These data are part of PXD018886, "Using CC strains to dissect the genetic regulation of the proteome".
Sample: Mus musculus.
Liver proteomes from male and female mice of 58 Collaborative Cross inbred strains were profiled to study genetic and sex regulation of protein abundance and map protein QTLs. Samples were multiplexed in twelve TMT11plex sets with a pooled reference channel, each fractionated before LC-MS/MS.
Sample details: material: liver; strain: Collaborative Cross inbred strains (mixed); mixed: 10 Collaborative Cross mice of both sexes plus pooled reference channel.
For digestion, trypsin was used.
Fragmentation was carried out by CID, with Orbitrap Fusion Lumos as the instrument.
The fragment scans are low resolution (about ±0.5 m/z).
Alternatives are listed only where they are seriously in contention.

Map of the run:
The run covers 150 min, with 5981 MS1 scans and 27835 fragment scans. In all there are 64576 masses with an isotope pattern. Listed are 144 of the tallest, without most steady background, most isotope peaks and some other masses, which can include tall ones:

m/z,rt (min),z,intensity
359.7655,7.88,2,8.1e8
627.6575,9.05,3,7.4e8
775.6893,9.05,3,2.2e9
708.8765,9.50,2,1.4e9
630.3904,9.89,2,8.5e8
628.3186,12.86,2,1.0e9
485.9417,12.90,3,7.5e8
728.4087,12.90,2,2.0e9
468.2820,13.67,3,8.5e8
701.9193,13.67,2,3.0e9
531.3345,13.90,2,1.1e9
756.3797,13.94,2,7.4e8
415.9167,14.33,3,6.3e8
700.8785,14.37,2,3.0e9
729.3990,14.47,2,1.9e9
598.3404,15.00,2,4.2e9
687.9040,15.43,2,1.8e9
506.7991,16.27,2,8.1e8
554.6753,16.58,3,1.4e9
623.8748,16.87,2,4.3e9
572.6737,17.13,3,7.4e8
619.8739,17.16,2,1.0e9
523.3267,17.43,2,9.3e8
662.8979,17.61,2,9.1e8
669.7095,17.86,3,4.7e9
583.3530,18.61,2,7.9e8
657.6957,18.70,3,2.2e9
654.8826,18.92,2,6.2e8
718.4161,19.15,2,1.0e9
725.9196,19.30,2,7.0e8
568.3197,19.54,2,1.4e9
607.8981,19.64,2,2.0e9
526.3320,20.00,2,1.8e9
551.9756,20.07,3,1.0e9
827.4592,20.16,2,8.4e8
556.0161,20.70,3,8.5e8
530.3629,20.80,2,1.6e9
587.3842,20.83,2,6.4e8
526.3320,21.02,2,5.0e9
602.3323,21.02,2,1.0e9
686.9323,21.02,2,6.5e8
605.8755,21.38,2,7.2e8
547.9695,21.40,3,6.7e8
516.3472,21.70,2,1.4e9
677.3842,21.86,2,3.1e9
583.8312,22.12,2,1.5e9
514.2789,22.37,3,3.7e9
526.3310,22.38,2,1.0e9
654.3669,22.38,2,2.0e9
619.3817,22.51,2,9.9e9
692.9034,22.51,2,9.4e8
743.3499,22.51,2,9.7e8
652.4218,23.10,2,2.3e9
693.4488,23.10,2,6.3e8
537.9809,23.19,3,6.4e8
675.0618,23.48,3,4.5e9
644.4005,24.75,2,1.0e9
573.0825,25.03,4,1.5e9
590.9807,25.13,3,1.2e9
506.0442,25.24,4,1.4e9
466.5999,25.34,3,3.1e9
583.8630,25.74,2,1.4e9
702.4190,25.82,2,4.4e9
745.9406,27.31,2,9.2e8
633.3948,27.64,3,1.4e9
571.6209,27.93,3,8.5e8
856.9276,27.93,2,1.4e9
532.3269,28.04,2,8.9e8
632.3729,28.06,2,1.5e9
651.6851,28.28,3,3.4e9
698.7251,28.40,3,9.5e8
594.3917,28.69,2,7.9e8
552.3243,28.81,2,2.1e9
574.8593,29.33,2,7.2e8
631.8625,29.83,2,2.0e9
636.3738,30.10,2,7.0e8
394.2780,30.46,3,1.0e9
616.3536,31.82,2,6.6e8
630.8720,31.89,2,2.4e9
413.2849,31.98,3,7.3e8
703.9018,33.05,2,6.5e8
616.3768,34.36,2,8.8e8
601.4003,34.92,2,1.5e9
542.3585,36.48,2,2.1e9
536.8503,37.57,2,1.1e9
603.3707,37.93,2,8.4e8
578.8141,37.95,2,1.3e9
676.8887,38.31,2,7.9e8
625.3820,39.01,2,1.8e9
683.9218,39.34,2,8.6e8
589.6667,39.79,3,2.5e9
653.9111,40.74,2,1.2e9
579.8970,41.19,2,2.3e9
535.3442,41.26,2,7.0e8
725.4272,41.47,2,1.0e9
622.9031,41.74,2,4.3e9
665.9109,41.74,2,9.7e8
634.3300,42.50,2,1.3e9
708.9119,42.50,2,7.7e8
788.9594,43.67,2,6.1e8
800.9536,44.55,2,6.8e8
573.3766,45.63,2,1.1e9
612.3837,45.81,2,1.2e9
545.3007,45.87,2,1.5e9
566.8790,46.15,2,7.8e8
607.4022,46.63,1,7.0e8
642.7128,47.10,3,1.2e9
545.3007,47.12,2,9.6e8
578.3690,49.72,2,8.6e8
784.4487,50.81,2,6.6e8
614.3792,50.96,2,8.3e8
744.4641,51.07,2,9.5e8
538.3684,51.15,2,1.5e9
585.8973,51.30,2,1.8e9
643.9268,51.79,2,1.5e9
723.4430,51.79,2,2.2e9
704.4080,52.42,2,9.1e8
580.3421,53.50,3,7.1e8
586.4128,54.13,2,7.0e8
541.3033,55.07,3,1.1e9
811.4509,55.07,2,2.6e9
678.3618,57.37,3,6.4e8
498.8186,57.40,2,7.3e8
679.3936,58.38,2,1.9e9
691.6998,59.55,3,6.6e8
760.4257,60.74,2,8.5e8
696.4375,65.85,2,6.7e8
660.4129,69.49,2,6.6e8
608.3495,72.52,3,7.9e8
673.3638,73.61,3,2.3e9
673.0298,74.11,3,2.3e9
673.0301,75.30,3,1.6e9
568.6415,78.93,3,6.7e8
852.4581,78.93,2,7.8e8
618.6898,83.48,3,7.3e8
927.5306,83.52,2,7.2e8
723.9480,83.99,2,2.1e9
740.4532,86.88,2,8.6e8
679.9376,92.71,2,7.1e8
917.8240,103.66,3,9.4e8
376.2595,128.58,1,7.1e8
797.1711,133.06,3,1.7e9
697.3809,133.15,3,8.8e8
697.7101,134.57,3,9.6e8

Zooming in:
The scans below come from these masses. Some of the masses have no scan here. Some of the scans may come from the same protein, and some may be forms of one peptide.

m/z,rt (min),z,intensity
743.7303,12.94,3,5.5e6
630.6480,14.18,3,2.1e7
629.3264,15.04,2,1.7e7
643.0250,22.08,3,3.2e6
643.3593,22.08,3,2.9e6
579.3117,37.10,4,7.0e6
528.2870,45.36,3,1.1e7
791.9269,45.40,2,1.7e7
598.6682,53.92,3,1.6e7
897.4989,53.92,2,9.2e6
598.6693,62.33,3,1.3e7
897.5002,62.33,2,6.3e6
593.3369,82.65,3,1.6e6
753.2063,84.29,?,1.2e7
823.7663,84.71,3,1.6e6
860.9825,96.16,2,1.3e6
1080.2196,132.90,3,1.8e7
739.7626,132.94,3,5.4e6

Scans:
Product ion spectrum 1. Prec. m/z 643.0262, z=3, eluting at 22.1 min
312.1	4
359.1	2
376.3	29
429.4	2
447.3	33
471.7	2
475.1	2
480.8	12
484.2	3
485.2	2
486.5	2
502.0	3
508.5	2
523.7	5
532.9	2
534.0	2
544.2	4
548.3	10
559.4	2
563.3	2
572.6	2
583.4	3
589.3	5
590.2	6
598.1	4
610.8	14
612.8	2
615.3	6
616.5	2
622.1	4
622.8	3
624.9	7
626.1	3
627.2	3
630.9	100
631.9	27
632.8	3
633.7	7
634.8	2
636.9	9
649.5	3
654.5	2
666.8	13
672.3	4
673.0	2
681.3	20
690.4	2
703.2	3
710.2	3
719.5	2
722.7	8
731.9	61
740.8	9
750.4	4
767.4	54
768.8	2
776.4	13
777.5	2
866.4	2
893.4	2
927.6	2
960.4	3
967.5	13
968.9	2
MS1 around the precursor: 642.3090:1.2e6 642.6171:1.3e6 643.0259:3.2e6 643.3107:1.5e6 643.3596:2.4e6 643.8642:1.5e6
Interpreted peaks:
m/z 376.3: y1
m/z 447.3: y2
m/z 480.8: y7(2+)
m/z 484.2: b7(2+)
m/z 532.9: b8(2+)
m/z 548.3: y3
m/z 589.3: b9(2+)
m/z 630.9: b10-H2O(2+)
m/z 636.9: precursor-H2O(3+)
m/z 681.3: b11-H2O(2+)
m/z 690.4: b11(2+)
m/z 740.8: b12(2+) or y12(2+)
m/z 750.4: y5
m/z 776.4: b13(2+) or y13(2+)
m/z 866.4: b6
m/z 967.5: b7
Proposed peptide: [+229.1629]-M[+15.9949]ASPAYTPLTTTAK[+229.1629] - 98%
From: Liprin-beta-2 (Ppfibp2, O35711)

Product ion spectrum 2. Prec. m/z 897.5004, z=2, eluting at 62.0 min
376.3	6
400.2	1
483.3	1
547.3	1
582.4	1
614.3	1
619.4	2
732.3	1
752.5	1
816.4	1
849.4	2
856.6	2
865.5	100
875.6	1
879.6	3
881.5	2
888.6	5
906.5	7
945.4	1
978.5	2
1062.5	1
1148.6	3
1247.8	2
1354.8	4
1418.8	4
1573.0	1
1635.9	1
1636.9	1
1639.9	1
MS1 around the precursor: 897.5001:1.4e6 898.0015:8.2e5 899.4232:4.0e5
Interpreted peaks:
m/z 376.3: y1
m/z 400.2: b2
m/z 547.3: b3
m/z 619.4: y3
m/z 849.4: y5
m/z 888.6: precursor-H2O(2+)
m/z 945.4: b7
m/z 1148.6: y8
m/z 1418.8: b11
Proposed peptide: [+229.1629]-GLM[+15.9949]VGIEMVQDK[+229.1629] - 90%
From: Alanine--glyoxylate aminotransferase 2, mitochondrial (Agxt2, Q3UEG6)

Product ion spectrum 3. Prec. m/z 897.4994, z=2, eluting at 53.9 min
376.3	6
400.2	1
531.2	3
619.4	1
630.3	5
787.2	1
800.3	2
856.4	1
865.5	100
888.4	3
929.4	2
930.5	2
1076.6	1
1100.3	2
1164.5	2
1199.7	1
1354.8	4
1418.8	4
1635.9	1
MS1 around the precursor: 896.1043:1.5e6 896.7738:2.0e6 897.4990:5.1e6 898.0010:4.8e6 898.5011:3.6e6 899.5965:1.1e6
Same precursor as scan 2, but 8 min earlier. A modification may sit on another residue here, which would move the fragments between the two sites. Recurring here: scan 2's b2, b11, y1 and y3.
Interpreted peaks:
m/z 376.3: y1
m/z 400.2: b2
m/z 531.2: b3
m/z 619.4: y3
m/z 630.3: b4
m/z 800.3: b6
m/z 865.5: y5
m/z 888.4: precursor-H2O(2+)
m/z 929.4: b7
m/z 1164.5: y8
m/z 1418.8: b11
Proposed peptide: [+229.1629]-GLMVGIEM[+15.9949]VQDK[+229.1629] - 99%
From: Alanine--glyoxylate aminotransferase 2, mitochondrial (Agxt2, Q3UEG6)

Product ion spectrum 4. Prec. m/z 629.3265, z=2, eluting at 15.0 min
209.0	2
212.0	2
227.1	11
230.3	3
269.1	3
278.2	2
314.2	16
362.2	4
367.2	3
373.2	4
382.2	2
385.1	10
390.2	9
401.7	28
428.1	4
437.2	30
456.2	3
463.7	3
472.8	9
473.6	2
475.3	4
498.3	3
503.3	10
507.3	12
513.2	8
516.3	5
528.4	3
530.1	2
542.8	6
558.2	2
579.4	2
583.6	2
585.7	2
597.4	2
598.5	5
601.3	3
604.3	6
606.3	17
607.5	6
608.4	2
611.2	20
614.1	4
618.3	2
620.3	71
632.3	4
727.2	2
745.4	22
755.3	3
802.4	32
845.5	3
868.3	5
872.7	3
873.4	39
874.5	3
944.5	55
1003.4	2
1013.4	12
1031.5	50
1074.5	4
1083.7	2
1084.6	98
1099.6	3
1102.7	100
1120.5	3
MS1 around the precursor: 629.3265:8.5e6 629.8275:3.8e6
Interpreted peaks:
m/z 209.0: y2-H2O
m/z 227.1: y2
m/z 314.2: y3
m/z 362.2: a1
m/z 367.2: y4-H2O
m/z 385.1: y4
m/z 390.2: b1
m/z 456.2: y5
m/z 475.3: a2
m/z 503.3: b2
m/z 513.2: y6
m/z 604.3: a3
m/z 620.3: precursor-H2O(2+)
m/z 632.3: b3
m/z 745.4: b4
m/z 755.3: y8
m/z 802.4: b5
m/z 845.5: a6
m/z 873.4: b6
m/z 874.5: b6 M+1
m/z 944.5: b7
m/z 1013.4: b8-H2O
m/z 1031.5: b8
m/z 1084.6: b9-H2O
m/z 1102.7: b9
Proposed peptide: [+229.1629]-C[+57.0215]LELGAASAH - 99%
From: 11-beta-hydroxysteroid dehydrogenase 1 (Hsd11b1, P50172)

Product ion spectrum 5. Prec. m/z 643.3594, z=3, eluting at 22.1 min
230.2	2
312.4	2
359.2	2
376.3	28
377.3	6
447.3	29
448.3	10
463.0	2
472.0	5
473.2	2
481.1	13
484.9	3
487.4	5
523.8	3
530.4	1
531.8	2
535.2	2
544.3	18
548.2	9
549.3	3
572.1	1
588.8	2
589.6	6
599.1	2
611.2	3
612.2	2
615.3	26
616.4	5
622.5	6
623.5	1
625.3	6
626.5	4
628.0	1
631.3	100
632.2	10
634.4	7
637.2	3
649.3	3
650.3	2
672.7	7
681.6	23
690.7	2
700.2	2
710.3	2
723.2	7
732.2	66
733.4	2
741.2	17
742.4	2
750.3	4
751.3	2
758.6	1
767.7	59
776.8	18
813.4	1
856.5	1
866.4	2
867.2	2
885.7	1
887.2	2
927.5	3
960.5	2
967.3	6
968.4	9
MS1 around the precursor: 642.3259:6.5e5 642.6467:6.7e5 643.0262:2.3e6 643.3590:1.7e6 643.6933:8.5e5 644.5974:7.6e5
Interpreted peaks:
m/z 376.3: y1
m/z 447.3: y2
m/z 481.1: y7(2+)
m/z 523.8: b8-H2O(2+)
m/z 548.2: y3
m/z 549.3: y3 M+1
m/z 615.3: b4-NH3
m/z 616.4: b4-NH3 M+1
m/z 631.3: b10-H2O(2+) or y4-H2O
m/z 649.3: y4
m/z 681.6: b11-H2O(2+)
m/z 741.2: b12(2+)
m/z 750.3: y5
m/z 751.3: y5 M+1
m/z 776.8: b13(2+)
m/z 866.4: b6
m/z 967.3: b7
Proposed peptide: [+229.1629]-M[+15.9949]ASPAYTPLTTTAK[+229.1629] selected as M+1 - 99%
From: Liprin-beta-2 (Ppfibp2, O35711)

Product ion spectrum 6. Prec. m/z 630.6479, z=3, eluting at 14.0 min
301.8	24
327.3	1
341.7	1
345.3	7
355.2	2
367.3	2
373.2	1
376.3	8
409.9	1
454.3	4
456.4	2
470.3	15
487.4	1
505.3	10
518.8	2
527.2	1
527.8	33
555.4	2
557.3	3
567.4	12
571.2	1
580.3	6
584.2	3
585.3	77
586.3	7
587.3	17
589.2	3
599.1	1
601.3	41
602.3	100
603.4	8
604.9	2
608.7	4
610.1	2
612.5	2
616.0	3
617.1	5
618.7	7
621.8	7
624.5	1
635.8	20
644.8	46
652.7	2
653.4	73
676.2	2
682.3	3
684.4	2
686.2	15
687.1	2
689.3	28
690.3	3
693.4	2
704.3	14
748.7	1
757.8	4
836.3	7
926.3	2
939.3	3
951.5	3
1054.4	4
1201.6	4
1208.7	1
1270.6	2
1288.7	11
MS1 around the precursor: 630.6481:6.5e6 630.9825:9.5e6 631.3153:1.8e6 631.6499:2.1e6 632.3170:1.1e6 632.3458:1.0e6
Interpreted peaks:
m/z 301.8: y3(2+)
m/z 345.3: y4(2+)
m/z 367.3: b1
m/z 376.3: y1
m/z 454.3: b2
m/z 470.3: b6(2+)
m/z 505.3: y2
m/z 518.8: b7-H2O(2+)
m/z 527.8: b7(2+)
m/z 557.3: a3
m/z 567.4: b3-H2O
m/z 585.3: b3
m/z 586.3: b3 M+1
m/z 601.3: b8(2+)
m/z 602.3: y3
m/z 603.4: y3 M+1
m/z 635.8: b9-H2O(2+)
m/z 644.8: b9(2+)
m/z 653.4: y9(2+)
m/z 682.3: b4
m/z 684.4: b10-H2O(2+)
m/z 689.3: y4
m/z 690.3: y4 M+1
m/z 757.8: b11(2+)
m/z 836.3: y5
m/z 939.3: b6
m/z 951.5: y6
m/z 1054.4: b7
m/z 1201.6: b8
m/z 1288.7: b9
Proposed peptide: [+229.1629]-HSMPPC[+57.0215]DFSPEK[+229.1629] - 99%
From: Alanine--glyoxylate aminotransferase 2, mitochondrial (Agxt2, Q3UEG6)

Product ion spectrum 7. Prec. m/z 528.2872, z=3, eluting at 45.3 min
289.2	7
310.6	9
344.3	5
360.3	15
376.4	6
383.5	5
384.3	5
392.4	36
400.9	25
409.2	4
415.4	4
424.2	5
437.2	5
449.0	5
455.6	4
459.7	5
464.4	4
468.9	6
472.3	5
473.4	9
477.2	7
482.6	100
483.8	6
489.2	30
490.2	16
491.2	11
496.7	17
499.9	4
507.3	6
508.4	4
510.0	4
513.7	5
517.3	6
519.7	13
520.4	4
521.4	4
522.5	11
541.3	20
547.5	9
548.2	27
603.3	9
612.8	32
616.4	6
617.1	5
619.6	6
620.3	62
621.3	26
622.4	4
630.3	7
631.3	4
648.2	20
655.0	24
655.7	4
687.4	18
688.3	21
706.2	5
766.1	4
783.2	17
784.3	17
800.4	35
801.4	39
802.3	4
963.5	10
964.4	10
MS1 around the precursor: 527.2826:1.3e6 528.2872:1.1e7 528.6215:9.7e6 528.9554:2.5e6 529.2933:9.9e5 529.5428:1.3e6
Interpreted peaks:
m/z 289.2: y2
m/z 310.6: y5(2+)
m/z 360.3: y3
m/z 392.4: y6(2+)
m/z 400.9: b6(2+)
m/z 473.4: b7-H2O(2+)
m/z 477.2: y8(2+)
m/z 482.6: b7(2+)
m/z 489.2: y4
m/z 517.3: b3
m/z 522.5: precursor-H2O(3+)
m/z 548.2: b8(2+)
m/z 603.3: b9-H2O(2+) or y5-NH3
m/z 612.8: b9(2+)
m/z 620.3: y5
m/z 621.3: y5 M+1
m/z 630.3: b4
m/z 648.2: b10(2+)
m/z 687.4: b5
m/z 783.2: y6
m/z 800.4: b6
m/z 963.5: b7
Proposed peptide: [+229.1629]-VSTLGLYMEANR - 99%
From: Translation initiation factor eIF2B subunit gamma (Eif2b3, B1AUN2)

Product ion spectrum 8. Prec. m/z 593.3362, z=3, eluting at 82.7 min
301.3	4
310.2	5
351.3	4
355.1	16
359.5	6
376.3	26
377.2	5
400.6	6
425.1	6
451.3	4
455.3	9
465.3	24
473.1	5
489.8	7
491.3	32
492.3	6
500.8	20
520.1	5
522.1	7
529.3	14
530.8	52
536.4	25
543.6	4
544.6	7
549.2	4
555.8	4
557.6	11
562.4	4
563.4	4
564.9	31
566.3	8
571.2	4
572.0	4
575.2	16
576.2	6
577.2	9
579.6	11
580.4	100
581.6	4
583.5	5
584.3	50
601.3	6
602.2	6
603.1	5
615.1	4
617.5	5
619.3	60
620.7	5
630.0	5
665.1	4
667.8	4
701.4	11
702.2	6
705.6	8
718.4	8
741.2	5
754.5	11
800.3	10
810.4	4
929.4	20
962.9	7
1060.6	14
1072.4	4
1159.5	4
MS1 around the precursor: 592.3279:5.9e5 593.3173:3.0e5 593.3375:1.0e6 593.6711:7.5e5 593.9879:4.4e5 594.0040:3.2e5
Against scan 3, the neutral mass is about 16.00 Da lighter. The peaks in common include that scan's b6, b7, y1 and y3.
Interpreted peaks:
m/z 310.2: y3(2+)
m/z 376.3: y1
m/z 377.2: y1 M+1
m/z 465.3: b7(2+)
m/z 489.8: y6(2+)
m/z 491.3: y2
m/z 492.3: y2 M+1
m/z 530.8: b8(2+)
m/z 575.2: y8(2+)
m/z 580.4: b9(2+)
m/z 601.3: y3-H2O
m/z 619.3: y3
m/z 701.4: y4-NH3
m/z 718.4: y4
m/z 800.3: b6
m/z 929.4: b7
m/z 1060.6: b8
m/z 1159.5: b9
Proposed peptide: [+229.1629]-GLMVGIEMVQDK[+229.1629] - 99%
From: Alanine--glyoxylate aminotransferase 2, mitochondrial (Agxt2, Q3UEG6)

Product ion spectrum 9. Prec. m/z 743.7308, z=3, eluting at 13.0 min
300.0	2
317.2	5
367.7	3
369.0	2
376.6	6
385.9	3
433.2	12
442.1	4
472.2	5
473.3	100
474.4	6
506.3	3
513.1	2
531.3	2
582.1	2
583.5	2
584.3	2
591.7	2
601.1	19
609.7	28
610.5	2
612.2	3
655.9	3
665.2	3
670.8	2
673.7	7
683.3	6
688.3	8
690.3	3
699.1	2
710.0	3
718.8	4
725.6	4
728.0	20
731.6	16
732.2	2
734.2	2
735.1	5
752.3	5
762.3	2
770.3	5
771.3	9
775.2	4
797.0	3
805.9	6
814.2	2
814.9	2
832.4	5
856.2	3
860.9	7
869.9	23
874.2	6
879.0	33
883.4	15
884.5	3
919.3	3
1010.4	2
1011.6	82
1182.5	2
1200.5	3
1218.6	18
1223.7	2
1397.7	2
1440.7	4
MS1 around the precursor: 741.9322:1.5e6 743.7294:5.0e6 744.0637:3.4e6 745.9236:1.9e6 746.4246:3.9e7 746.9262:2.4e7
Interpreted peaks:
m/z 317.2: b1
m/z 433.2: b7-H2O(2+)
m/z 473.3: y2
m/z 474.4: y2 M+1
m/z 601.1: y10-H2O(2+) or y10-NH3(2+)
m/z 609.7: y10(2+)
m/z 655.9: b11(2+)
m/z 673.7: y11(2+)
m/z 683.3: b5
m/z 688.3: y4
m/z 690.3: b12-H2O(2+)
m/z 718.8: b13-H2O(2+)
m/z 728.0: b13(2+)
m/z 752.3: b6-H2O
m/z 762.3: b14-H2O(2+)
m/z 770.3: b6
m/z 771.3: b14(2+)
m/z 805.9: b15-H2O(2+)
m/z 832.4: y6
m/z 869.9: b16-H2O(2+)
m/z 879.0: b16(2+)
m/z 883.4: b7
m/z 884.5: b7 M+1
m/z 1011.6: b8
m/z 1200.5: y10-H2O
m/z 1218.6: y10
m/z 1223.7: b10
m/z 1397.7: b12
Proposed peptide: [+229.1629]-SPPTASLQPDSSGSSQPK[+229.1629] - 99%
From: Liprin-beta-2 (Ppfibp2, O35711)

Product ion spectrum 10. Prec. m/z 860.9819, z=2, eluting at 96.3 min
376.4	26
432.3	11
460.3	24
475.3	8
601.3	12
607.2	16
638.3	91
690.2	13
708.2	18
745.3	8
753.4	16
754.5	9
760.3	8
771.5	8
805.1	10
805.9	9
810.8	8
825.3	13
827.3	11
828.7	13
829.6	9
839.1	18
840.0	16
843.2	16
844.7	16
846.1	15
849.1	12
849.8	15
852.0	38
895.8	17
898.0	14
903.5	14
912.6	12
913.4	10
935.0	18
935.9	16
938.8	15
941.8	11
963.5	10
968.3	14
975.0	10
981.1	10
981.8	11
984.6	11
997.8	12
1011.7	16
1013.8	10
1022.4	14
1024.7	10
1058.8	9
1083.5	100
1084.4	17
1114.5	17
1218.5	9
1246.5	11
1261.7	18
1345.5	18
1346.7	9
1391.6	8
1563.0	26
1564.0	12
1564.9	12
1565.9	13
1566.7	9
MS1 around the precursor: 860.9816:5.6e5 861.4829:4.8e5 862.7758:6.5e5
Interpreted peaks:
m/z 376.4: y1
m/z 432.3: a2
m/z 460.3: b2
m/z 475.3: y2
m/z 607.2: b3
m/z 638.3: y3
m/z 690.2: b4-H2O
m/z 708.2: b4
m/z 753.4: y4
m/z 754.5: y4 M+1
m/z 852.0: precursor-H2O(2+)
m/z 968.3: b6
m/z 1083.5: b7
m/z 1084.4: b7 M+1
m/z 1114.5: y7
m/z 1246.5: b8
m/z 1261.7: y8
m/z 1345.5: b9
m/z 1346.7: b9 M+1
Proposed peptide: [+229.1629]-TEFTFLDYVK[+229.1629] - 99%
From: Integrin alpha-L (Itgal, P24063)

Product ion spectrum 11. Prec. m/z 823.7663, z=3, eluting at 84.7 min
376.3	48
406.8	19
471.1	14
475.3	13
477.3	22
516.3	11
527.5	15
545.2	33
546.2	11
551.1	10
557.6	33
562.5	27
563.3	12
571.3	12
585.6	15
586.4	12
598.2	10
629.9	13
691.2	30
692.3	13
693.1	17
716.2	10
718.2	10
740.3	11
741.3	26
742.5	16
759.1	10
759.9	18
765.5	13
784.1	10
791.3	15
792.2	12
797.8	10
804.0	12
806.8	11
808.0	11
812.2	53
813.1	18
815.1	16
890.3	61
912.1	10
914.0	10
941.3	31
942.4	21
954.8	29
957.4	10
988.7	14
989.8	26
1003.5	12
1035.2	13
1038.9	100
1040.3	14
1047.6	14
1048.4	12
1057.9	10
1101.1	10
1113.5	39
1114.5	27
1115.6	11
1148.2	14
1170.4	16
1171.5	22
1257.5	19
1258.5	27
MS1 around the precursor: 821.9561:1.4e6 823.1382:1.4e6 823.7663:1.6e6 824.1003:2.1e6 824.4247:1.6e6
Interpreted peaks:
m/z 516.3: y4
m/z 545.2: b3
m/z 546.2: b3 M+1
m/z 585.6: y10(2+)
m/z 740.3: y6
m/z 741.3: b5
m/z 742.5: b5 M+1
m/z 941.3: b7
m/z 942.4: b7 M+1
m/z 1035.2: b18(2+)
m/z 1113.5: y9
m/z 1114.5: y9 M+1
m/z 1148.2: b20(2+)
m/z 1170.4: y10
m/z 1257.5: y11
Proposed peptide: [+229.1629]-DSIPVAELSASGPFESHDLLR - 99%
From: Proteasome maturation protein (Pomp, Q9CQT5)

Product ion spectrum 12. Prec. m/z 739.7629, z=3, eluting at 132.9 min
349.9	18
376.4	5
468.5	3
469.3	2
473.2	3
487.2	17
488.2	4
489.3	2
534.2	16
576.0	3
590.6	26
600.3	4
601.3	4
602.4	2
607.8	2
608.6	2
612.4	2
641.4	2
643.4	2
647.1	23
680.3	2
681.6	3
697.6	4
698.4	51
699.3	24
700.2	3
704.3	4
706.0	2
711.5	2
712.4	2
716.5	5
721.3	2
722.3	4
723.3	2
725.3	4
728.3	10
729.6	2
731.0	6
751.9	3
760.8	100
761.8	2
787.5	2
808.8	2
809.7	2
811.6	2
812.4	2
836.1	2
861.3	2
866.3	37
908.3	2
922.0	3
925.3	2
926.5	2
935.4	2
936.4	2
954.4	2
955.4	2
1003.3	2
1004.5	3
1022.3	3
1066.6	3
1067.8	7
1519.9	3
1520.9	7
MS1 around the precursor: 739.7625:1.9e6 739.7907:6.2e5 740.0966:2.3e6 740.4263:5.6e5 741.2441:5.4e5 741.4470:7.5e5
Interpreted peaks:
m/z 349.9: y4(2+)
m/z 376.4: y1
m/z 487.2: y2-NH3
m/z 488.2: y2-NH3 M+1
m/z 534.2: b8(2+)
m/z 590.6: b9(2+)
m/z 601.3: y3
m/z 602.4: y3 M+1
m/z 647.1: b10(2+)
m/z 698.4: y4
m/z 699.3: y4 M+1
m/z 760.8: b12(2+)
m/z 811.6: y5
m/z 935.4: b7
m/z 1066.6: b8
m/z 1519.9: b12
Proposed peptide: [+229.1629]-FTGDTLAMLLNIPPQK[+229.1629] - 90%
From: Liprin-beta-2 (Ppfibp2, O35711)

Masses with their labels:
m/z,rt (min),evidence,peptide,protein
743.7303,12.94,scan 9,[+229.1629]-SPPTASLQPDSSGSSQPK[+229.1629],Ppfibp2
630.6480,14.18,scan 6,[+229.1629]-HSMPPC[+57.0215]DFSPEK[+229.1629],Agxt2
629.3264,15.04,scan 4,[+229.1629]-C[+57.0215]LELGAASAH,Hsd11b1
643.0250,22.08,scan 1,[+229.1629]-M[+15.9949]ASPAYTPLTTTAK[+229.1629],Ppfibp2
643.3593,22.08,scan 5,[+229.1629]-M[+15.9949]ASPAYTPLTTTAK[+229.1629] selected as M+1,Ppfibp2
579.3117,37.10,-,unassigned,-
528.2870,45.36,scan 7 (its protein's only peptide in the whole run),[+229.1629]-VSTLGLYMEANR,Eif2b3 (rests on one peptide)
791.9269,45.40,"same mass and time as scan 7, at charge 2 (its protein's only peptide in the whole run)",[+229.1629]-VSTLGLYMEANR,Eif2b3 (rests on one peptide)
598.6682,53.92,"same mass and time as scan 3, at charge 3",[+229.1629]-GLMVGIEM[+15.9949]VQDK[+229.1629],Agxt2
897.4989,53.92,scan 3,[+229.1629]-GLMVGIEM[+15.9949]VQDK[+229.1629],Agxt2
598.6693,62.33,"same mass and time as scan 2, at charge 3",[+229.1629]-GLM[+15.9949]VGIEMVQDK[+229.1629],Agxt2
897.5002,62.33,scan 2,[+229.1629]-GLM[+15.9949]VGIEMVQDK[+229.1629],Agxt2
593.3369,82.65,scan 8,[+229.1629]-GLMVGIEMVQDK[+229.1629],Agxt2
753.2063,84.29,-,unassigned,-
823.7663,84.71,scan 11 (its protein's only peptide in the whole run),[+229.1629]-DSIPVAELSASGPFESHDLLR,Pomp (rests on one peptide)
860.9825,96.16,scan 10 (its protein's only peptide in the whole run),[+229.1629]-TEFTFLDYVK[+229.1629],Itgal (rests on one peptide)
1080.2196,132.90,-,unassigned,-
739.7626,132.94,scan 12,[+229.1629]-FTGDTLAMLLNIPPQK[+229.1629],Ppfibp2

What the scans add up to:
- Scans 1, 5, 9 and 12: 3 peptides of Liprin-beta-2 (Ppfibp2, O35711). These scans cover residues 440-457, 761-776 and 803-816 of its 882 residues.
- Scans 2, 3, 6 and 8: 2 peptides of Alanine--glyoxylate aminotransferase 2, mitochondrial (Agxt2, Q3UEG6). These scans cover residues 45-56 and 434-445 of its 513 residues.